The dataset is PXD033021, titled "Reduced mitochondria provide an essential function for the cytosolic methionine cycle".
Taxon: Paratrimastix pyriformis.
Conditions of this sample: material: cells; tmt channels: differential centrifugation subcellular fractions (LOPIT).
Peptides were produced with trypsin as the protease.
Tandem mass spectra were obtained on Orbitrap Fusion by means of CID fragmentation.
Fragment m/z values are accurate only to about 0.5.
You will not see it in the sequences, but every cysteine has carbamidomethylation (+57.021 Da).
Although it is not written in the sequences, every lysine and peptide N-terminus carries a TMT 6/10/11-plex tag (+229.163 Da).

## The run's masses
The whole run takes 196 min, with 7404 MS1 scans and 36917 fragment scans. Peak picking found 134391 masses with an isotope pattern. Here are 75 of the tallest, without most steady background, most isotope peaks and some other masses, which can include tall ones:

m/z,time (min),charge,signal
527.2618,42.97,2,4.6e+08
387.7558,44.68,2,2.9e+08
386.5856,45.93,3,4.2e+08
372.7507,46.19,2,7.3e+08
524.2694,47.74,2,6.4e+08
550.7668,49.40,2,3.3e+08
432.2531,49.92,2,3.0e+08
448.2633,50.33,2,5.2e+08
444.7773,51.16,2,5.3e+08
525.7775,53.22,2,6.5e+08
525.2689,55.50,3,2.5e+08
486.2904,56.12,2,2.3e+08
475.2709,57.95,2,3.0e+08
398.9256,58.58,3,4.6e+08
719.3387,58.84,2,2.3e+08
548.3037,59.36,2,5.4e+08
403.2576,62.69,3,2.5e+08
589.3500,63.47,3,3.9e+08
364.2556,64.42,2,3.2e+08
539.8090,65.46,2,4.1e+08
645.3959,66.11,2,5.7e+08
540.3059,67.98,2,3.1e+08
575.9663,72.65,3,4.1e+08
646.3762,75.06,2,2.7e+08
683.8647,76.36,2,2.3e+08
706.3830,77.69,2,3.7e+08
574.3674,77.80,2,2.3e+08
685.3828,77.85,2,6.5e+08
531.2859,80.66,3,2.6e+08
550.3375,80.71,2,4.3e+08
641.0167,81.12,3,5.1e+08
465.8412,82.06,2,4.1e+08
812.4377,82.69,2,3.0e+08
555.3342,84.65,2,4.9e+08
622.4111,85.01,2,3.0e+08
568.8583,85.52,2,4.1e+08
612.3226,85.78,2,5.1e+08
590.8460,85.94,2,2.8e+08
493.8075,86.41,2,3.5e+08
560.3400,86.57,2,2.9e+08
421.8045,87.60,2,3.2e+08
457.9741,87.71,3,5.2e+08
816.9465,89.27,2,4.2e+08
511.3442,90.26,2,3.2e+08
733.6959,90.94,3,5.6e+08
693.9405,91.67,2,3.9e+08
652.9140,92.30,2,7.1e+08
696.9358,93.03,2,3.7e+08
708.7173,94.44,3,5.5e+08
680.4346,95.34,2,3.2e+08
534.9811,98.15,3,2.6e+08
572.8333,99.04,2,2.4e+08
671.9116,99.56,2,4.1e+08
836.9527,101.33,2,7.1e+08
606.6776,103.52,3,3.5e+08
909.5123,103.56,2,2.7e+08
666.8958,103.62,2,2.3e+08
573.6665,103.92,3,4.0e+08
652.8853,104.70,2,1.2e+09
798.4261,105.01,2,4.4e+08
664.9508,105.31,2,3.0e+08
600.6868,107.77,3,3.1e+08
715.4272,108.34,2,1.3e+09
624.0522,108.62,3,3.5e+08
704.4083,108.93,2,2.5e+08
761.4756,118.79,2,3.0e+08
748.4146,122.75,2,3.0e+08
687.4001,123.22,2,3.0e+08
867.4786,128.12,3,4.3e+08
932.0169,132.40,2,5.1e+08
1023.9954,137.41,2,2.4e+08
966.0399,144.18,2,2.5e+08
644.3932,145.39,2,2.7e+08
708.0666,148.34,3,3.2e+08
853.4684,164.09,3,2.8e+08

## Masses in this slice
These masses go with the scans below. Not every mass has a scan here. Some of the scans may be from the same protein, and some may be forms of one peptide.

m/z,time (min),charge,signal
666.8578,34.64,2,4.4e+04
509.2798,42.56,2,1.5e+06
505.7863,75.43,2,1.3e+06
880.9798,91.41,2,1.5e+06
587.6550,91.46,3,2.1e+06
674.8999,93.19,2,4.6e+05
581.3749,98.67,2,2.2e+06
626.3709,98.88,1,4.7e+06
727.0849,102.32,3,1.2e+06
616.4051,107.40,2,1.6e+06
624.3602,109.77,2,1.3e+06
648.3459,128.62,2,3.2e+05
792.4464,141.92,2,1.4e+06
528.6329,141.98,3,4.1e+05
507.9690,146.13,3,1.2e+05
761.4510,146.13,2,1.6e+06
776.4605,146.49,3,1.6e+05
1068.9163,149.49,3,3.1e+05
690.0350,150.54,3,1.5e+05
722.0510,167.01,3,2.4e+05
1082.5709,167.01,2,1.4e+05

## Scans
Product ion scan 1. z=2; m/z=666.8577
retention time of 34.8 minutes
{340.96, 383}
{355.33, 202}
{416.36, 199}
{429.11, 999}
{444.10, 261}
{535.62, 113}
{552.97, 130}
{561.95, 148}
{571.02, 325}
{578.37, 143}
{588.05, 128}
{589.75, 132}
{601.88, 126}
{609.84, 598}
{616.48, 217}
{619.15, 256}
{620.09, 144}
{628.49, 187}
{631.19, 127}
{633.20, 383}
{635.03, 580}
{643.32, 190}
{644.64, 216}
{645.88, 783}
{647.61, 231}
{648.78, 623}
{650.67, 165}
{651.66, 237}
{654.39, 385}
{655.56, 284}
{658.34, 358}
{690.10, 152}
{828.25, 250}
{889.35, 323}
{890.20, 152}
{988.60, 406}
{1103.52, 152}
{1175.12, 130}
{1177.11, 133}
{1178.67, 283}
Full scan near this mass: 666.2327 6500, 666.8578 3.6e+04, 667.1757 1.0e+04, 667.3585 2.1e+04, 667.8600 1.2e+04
Fragment annotation:
y9 988.60
y5 633.20
y8 889.35
b2 444.10
b6 828.25
a2 416.36
b4 643.32
y8 13C 890.20
y6 690.10
Matches: {"DVAQGQTQTR": 0.60}
Protein: Metal transporter cnnm-1 (PAPYR_5987, A0ABQ8UGC5), if the peptide is right

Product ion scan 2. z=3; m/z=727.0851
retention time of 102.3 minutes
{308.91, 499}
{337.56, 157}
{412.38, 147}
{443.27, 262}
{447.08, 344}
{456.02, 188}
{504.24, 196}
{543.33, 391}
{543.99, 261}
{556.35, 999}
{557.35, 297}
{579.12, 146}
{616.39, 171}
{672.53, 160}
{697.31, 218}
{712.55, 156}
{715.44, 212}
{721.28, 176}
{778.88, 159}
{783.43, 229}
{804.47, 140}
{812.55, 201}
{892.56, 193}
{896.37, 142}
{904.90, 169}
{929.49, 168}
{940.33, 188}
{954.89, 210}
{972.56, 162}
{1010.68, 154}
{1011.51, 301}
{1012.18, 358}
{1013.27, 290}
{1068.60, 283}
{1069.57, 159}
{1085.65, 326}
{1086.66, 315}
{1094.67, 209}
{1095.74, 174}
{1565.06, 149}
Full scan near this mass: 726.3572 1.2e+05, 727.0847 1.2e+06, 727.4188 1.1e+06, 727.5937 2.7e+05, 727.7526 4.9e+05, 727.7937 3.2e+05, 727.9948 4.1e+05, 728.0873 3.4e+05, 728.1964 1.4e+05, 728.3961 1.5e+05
Fragment annotation:
b4 556.35
y5++ 308.91
y10++ 543.33
y10 1085.65
b4 13C 557.35
y10-NH3 1068.60
b3 443.27
b18++ 954.89
b10 1094.67
y16++ 812.55
b8-H2O 892.56
b8++ 456.02
y19++ 940.33
parent-H2O+++ 721.28
b10 13C 1095.74
y5 616.39
y18++ 904.90
y10-NH3 13C 1069.57
b7++ 412.38
y11++ 579.12
Matches: {"AAALPAVSLAPGSLDSTRPR": 0.90}
Protein: Uncharacterized protein (PAPYR_1397, A0ABQ8UVR7)

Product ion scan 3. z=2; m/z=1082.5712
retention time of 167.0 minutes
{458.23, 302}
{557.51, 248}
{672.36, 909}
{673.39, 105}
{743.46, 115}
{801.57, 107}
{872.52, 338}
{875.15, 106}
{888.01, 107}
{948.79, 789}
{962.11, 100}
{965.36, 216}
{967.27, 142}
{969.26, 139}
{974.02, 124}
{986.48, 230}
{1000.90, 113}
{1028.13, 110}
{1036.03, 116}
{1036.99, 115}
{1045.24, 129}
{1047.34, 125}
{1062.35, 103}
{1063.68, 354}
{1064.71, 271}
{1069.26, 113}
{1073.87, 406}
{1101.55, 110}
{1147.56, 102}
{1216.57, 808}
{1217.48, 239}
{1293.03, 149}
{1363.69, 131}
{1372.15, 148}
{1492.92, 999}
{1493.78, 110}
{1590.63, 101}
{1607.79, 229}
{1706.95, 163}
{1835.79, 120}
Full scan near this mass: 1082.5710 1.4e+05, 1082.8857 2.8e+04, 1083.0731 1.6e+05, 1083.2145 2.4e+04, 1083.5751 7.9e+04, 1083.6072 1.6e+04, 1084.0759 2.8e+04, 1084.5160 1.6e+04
Fragment annotation:
y13 1492.92
b4 672.36
b9 1216.57
y8 948.79
parent-H2O++ 1073.87
y9 1063.68
b6 872.52
b2 458.23
y9 13C 1064.71
b3 557.51
b9 13C 1217.48
b7 986.48
y14 1607.79
y15 1706.95
b10 1363.69
y16 1835.79
b5 743.46
b8 1101.55
y13 13C 1493.78
y7 801.57
b4 13C 673.39
Matches: {"VEVDAENDDFLLSLLSR": 0.99}
Protein: Uncharacterized protein (PAPYR_11333, A0ABQ8U3Z9)

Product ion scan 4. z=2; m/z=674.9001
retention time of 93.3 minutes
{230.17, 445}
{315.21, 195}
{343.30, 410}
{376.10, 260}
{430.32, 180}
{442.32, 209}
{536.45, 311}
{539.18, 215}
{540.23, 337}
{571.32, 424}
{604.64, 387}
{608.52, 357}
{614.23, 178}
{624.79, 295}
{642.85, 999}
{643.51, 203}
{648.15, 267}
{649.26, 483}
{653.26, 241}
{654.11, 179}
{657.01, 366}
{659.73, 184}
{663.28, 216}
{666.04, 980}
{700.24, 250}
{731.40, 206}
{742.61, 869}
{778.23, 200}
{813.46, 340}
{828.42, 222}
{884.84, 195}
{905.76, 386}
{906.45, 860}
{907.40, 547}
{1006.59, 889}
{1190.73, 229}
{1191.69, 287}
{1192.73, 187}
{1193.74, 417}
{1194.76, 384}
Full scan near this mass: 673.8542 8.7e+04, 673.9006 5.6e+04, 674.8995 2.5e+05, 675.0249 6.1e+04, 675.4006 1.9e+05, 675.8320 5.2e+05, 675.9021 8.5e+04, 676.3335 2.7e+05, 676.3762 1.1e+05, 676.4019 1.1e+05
Fragment annotation:
parent-H2O++ 666.04
y6 1006.59
y5 907.40
y3 649.26
b3 571.32
b1 343.30
b5 813.46
y2 536.45
y1 376.10
b4 700.24
b2 442.32
y4 778.23
a1 315.21
Matches: {"IVEELCK": 0.99}
Protein: Nucleolar protein 9 (PAPYR_1844, A0ABQ8URE1)

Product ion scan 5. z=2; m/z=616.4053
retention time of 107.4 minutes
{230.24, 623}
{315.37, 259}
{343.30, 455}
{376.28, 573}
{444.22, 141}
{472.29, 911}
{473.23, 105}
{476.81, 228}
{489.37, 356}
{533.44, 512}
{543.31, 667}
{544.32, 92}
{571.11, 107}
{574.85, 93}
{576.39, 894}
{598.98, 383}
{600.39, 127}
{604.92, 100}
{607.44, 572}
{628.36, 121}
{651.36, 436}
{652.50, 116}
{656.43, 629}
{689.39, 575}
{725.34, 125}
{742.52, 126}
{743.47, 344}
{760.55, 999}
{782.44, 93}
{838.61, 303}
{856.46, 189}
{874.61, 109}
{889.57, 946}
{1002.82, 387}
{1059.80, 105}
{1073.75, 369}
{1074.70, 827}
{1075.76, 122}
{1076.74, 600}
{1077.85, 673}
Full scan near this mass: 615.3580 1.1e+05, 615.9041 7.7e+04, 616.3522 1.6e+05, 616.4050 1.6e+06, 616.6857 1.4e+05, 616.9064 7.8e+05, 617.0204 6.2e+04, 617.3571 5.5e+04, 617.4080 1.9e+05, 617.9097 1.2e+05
Fragment annotation:
y5 760.55
y6 889.57
b2 472.29
y3 576.39
b3 543.31
b4 656.43
y4 689.39
y1 376.28
parent-H2O++ 607.44
b1 343.30
y2 489.37
b5 743.47
a1 315.37
b6 856.46
a2 444.22
y5-H2O 742.52
b2 13C 473.23
b3 13C 544.32
Matches: {"LEALSLK": 0.99}
Protein: GTP-binding protein ypt5 (PAPYR_7731, A0ABQ8UJE0)

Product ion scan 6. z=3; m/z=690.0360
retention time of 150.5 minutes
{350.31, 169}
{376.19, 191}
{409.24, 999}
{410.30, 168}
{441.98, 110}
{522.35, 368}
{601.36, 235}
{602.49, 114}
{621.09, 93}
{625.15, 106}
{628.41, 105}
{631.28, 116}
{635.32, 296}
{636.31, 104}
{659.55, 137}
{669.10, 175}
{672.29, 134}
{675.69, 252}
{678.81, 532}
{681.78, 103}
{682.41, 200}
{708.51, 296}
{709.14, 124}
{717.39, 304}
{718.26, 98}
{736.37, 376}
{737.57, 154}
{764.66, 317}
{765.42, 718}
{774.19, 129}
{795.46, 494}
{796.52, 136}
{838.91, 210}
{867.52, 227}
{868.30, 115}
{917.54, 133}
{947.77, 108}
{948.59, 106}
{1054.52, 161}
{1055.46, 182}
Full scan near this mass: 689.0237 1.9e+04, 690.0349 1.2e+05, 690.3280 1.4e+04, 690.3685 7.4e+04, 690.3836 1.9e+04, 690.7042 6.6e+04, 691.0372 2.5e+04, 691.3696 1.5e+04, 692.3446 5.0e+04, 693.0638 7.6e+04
Fragment annotation:
y3 409.24
b5 795.46
y6 736.37
y4 522.35
b11++ 717.39
y5 635.32
b11-H2O++ 708.51
b9++ 601.36
y7 867.52
y15++ 838.91
b4 682.41
y3 13C 410.30
b8 1054.52
y6 13C 737.57
b5 13C 796.52
b12++ 774.19
b15++ 947.77
y5 13C 636.31
Matches: {"YFAAISGDFMTLLPHR": 0.99}
Protein: Nucleolar protein 9 (PAPYR_1844, A0ABQ8URE1)

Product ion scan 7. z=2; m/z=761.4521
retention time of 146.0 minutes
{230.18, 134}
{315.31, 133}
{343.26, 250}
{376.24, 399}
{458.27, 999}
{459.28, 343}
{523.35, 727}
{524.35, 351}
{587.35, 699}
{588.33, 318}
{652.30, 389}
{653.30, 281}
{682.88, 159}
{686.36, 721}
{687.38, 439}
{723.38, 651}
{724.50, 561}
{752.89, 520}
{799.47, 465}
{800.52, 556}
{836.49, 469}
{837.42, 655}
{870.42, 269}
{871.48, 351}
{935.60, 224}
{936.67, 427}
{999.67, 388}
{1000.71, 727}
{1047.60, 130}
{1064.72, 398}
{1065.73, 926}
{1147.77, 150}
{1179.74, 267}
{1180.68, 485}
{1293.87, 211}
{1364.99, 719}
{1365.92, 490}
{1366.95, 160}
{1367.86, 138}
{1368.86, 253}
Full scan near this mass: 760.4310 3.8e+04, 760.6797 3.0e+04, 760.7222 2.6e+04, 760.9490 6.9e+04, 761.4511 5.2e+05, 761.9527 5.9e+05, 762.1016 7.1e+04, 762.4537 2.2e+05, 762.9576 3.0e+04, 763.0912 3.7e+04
Fragment annotation:
b2 458.27
y2 523.35
b4 686.36
b3 587.35
y4 723.38
parent-H2O++ 752.89
y5 836.49
b5 799.47
y1 376.24
y7 1064.72
y3 652.30
b7 999.67
b2 13C 459.28
b3 13C 588.33
b6 870.42
y8 1179.74
b1 343.26
y6 935.60
a1 315.31
y7-NH3 1047.60
Matches: {"LDEVLAEFK": 0.99}
Protein: Metal transporter cnnm-1 (PAPYR_5987, A0ABQ8UGC5)

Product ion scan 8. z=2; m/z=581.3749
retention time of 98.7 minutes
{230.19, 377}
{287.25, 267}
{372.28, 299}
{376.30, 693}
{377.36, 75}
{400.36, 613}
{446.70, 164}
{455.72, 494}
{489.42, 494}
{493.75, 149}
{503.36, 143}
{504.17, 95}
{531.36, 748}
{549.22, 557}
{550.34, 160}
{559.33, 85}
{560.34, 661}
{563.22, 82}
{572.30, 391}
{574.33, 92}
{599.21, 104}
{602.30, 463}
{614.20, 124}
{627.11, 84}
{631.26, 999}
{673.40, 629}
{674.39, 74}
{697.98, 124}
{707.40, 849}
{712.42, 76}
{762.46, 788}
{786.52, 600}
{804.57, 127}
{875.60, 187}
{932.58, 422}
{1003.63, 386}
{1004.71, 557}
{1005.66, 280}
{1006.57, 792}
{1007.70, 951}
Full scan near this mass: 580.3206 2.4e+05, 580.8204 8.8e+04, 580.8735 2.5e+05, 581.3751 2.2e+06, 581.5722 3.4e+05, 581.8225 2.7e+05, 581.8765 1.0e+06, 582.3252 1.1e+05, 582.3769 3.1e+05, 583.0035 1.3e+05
Fragment annotation:
y5 762.46
b3 531.36
y1 376.30
y3 560.34
b5 673.40
b2 400.36
b6 786.52
y2 489.42
b4 602.30
parent-H2O++ 572.30
a2 372.28
b1 287.25
y6 875.60
a3 503.36
y1 13C 377.36
b5 13C 674.39
Matches: {"GLMAALK": 0.99}
Protein: Nucleolar protein 9 (PAPYR_1844, A0ABQ8URE1)

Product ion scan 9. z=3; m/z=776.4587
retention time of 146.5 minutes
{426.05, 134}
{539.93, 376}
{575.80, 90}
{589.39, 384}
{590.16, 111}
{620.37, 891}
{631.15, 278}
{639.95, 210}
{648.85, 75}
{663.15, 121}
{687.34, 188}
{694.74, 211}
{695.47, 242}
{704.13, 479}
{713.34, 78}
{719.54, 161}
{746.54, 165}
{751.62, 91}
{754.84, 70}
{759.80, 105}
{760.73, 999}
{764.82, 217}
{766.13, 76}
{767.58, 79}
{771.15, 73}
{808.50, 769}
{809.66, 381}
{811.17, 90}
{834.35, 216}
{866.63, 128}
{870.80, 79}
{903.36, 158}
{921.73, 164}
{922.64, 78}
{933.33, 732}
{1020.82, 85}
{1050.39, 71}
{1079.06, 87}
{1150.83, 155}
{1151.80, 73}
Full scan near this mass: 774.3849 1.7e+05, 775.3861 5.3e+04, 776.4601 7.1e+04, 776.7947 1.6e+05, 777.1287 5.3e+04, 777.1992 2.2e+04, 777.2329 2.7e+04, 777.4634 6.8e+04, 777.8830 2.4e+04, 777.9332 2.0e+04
Fragment annotation:
b11++ 760.73
b10++ 704.13
b8++ 589.39
b7++ 539.93
b9-H2O++ 631.15
b9++ 639.95
y8 921.73
y10 1150.83
b5++ 426.05
b11-H2O++ 751.62
y10++ 575.80
b16++ 1020.82
b4 713.34
y8 13C 922.64
y10 13C 1151.80
Matches: {"LEQIHLDVTQLPNPLVLR": 0.40, "LEQLHLDVTQLPNPLVLR": 0.40}
I/L variants: identical fragment masses.
Protein: GTP-binding protein ypt5 (PAPYR_7731, A0ABQ8UJE0)

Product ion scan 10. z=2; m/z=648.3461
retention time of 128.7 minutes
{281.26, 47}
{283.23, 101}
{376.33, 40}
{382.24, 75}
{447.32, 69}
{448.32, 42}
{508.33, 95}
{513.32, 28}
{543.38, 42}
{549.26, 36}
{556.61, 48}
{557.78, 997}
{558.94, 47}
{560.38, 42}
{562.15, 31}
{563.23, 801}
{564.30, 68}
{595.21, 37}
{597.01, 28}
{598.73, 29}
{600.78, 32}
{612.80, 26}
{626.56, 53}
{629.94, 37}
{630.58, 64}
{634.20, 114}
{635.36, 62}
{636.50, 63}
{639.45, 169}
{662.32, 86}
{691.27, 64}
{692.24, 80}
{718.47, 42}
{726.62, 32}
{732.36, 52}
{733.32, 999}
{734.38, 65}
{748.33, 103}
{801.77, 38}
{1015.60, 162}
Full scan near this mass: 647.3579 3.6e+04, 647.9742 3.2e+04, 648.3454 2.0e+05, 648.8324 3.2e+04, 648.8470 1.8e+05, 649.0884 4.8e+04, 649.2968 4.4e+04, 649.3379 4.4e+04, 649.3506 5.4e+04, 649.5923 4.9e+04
Fragment annotation: none
Matches: unidentified

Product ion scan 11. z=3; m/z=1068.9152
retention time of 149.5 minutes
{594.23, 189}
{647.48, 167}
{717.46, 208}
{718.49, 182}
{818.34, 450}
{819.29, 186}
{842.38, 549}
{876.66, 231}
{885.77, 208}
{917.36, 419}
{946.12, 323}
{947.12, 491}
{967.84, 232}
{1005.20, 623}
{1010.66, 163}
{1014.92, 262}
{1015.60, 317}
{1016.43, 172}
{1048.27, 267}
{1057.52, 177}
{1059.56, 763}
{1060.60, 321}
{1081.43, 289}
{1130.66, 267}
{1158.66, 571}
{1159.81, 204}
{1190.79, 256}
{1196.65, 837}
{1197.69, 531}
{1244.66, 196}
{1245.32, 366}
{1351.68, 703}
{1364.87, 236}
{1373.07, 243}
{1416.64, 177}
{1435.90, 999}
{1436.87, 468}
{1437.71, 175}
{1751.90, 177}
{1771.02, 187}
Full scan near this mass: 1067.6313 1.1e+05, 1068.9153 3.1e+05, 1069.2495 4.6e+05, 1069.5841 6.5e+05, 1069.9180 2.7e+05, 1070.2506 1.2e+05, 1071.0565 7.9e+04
Fragment annotation:
b13 1435.90
b10 1196.65
y9 1059.56
b25++ 1351.68
y19++ 1005.20
y10 1158.66
b6 842.38
b10 13C 1197.69
b13 13C 1436.87
y7 818.34
b17++ 917.36
y9 13C 1060.60
b9 1081.43
b19-H2O++ 1014.92
y12 1373.07
b12 1364.87
b18++ 967.84
y16-H2O++ 876.66
y6 717.46
y16++ 885.77
y10 13C 1159.81
b23++ 1244.66
y7 13C 819.29
y16-H2O 1751.90
b11++ 647.48
b8 1010.66
Matches: {"LLAEADPAADPAAPTQATLVLQTNVESLR": 0.90}
Protein: Uncharacterized protein (PAPYR_1397, A0ABQ8UVR7)

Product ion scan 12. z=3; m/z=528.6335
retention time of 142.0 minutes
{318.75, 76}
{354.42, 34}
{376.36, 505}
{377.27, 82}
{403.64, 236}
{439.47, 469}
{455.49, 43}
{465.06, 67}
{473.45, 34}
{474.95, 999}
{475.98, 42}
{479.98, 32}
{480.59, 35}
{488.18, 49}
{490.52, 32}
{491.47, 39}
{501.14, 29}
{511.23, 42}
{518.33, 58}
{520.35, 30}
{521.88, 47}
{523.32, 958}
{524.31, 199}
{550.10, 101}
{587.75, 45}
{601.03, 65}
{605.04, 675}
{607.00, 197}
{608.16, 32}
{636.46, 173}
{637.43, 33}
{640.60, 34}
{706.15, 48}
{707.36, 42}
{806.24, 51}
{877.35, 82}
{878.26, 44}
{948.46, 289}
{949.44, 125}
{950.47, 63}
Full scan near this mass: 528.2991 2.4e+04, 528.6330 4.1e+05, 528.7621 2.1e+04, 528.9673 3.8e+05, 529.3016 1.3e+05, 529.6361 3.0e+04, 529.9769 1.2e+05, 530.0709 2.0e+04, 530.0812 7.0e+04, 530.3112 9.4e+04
Fragment annotation:
b7++ 474.95
y2 523.32
b9++ 605.04
y1 376.36
b6++ 439.47
b7 948.46
b5++ 403.64
y2 13C 524.31
y3 636.46
b7 13C 949.44
y1 13C 377.27
b6 877.35
y3++ 318.75
b5 806.24
b6 13C 878.26
y4++ 354.42
y3 13C 637.43
Matches: {"AWMMGAALFK": 0.99}
Protein: COP9 signalosome complex subunit 8 (PAPYR_8876, A0ABQ8UD86)

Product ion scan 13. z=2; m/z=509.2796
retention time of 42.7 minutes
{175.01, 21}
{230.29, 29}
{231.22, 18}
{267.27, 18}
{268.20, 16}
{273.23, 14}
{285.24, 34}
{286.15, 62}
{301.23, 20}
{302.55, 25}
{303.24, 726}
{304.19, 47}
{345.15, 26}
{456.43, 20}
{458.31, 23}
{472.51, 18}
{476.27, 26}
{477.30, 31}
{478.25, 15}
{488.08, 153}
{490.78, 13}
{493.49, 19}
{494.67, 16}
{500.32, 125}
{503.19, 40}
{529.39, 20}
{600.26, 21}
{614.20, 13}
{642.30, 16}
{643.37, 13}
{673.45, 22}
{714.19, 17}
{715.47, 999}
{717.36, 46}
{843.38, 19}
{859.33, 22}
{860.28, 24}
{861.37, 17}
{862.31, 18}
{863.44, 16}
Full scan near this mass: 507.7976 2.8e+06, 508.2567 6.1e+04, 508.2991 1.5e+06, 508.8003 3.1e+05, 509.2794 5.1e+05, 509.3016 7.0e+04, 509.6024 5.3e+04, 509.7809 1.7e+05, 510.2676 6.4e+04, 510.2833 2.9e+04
Fragment annotation:
b5 715.47
y2 303.24
parent-H2O++ 500.32
y2-NH3 286.15
y2-H2O 285.24
b1 345.15
b2 458.31
y6 673.45
y1 175.01
b4 600.26
Matches: {"DLAADQR": 0.85}
Protein: Nucleolar protein 9 (PAPYR_1844, A0ABQ8URE1)

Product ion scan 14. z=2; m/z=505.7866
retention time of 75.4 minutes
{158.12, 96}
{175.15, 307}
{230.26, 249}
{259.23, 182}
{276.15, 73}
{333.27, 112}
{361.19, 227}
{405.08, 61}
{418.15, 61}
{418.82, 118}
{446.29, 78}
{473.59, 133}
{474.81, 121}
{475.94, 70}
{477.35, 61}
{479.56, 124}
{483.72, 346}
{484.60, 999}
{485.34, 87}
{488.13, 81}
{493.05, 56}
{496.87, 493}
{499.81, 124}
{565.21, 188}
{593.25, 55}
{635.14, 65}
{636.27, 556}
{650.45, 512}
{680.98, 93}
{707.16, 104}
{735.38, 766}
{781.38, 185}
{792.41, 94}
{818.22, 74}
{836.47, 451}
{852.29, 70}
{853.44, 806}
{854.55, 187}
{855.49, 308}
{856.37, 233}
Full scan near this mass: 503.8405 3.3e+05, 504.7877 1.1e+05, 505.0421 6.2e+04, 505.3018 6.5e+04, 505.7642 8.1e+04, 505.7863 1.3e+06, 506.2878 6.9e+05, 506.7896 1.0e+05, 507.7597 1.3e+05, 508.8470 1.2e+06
Fragment annotation: none
Matches: none found

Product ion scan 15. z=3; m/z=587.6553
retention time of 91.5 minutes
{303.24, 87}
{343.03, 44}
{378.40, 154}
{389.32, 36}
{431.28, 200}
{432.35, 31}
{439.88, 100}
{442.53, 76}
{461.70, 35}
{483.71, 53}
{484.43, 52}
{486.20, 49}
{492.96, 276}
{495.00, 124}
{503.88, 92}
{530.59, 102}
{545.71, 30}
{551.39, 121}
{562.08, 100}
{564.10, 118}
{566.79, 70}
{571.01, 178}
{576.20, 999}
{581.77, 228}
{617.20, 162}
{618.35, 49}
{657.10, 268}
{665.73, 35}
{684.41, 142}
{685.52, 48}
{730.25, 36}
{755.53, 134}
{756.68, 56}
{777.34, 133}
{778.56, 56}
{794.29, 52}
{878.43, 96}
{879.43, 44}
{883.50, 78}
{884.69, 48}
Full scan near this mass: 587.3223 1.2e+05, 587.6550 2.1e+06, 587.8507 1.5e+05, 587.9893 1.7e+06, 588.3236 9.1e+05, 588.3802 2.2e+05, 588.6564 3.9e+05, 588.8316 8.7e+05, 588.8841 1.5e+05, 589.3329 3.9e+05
Fragment annotation:
b7++ 492.96
b10-H2O++ 657.10
parent-H2O+++ 581.77
y3 431.28
y5 617.20
b5++ 378.40
b4 684.41
b5 755.53
y6 777.34
y8-H2O++ 495.00
b8-H2O++ 564.10
y7++ 439.88
y7 878.43
y8++ 503.88
y2 303.24
b6 883.50
b5 13C 756.68
y5 13C 618.35
b4 13C 685.52
b6 13C 884.69
y7 13C 879.43
y6++ 389.32
y3 13C 432.35
Matches: {"LVELAQTCSVQQR": 0.99}
Protein: Nucleolar protein 9 (PAPYR_1844, A0ABQ8URE1)

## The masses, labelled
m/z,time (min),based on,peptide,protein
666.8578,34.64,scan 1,DVAQGQTQTR (uncertain),"Metal transporter cnnm-1 (A0ABQ8UGC5), if the peptide is right"
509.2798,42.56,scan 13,DLAADQR,Nucleolar protein 9 (A0ABQ8URE1)
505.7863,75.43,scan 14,not assigned,-
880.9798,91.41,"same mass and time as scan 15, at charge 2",LVELAQTCSVQQR,Nucleolar protein 9 (A0ABQ8URE1)
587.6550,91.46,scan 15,LVELAQTCSVQQR,Nucleolar protein 9 (A0ABQ8URE1)
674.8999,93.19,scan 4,IVEELCK,Nucleolar protein 9 (A0ABQ8URE1)
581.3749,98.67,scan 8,GLMAALK,Nucleolar protein 9 (A0ABQ8URE1)
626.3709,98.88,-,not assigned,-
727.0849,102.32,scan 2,AAALPAVSLAPGSLDSTRPR,Uncharacterized protein (A0ABQ8UVR7)
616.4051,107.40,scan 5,LEALSLK,GTP-binding protein ypt5 (A0ABQ8UJE0)
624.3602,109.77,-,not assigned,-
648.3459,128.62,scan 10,not assigned,-
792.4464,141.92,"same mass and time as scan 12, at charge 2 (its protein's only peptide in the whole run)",AWMMGAALFK,COP9 signalosome complex subunit 8 (A0ABQ8UD86) (rests on one peptide)
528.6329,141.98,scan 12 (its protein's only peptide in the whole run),AWMMGAALFK,COP9 signalosome complex subunit 8 (A0ABQ8UD86) (rests on one peptide)
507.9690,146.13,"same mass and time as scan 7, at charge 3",LDEVLAEFK,Metal transporter cnnm-1 (A0ABQ8UGC5)
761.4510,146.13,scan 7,LDEVLAEFK,Metal transporter cnnm-1 (A0ABQ8UGC5)
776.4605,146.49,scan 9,LEQIHLDVTQLPNPLVLR (I or L uncertain),GTP-binding protein ypt5 (A0ABQ8UJE0)
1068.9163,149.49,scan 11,LLAEADPAADPAAPTQATLVLQTNVESLR,Uncharacterized protein (A0ABQ8UVR7)
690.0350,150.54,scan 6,YFAAISGDFMTLLPHR,Nucleolar protein 9 (A0ABQ8URE1)
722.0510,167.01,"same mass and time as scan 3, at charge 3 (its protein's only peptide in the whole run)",VEVDAENDDFLLSLLSR,Uncharacterized protein (A0ABQ8U3Z9) (rests on one peptide)
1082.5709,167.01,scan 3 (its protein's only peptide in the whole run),VEVDAENDDFLLSLLSR,Uncharacterized protein (A0ABQ8U3Z9) (rests on one peptide)

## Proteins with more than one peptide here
- Scans 2 and 11: 2 peptides of Uncharacterized protein (PAPYR_1397, A0ABQ8UVR7). These scans cover residues 179-198 and 431-459 of its 3033 residues.
- Scans 4, 6, 8, 13 and 15: 5 peptides of Nucleolar protein 9 (PAPYR_1844, A0ABQ8URE1). These scans cover residues 75-90, 466-478, 483-489, 612-618 and 638-644 of its 841 residues.
- Scans 5 and 9: 2 peptides of GTP-binding protein ypt5 (PAPYR_7731, A0ABQ8UJE0). These scans cover residues 273-279 and 440-457 of its 876 residues.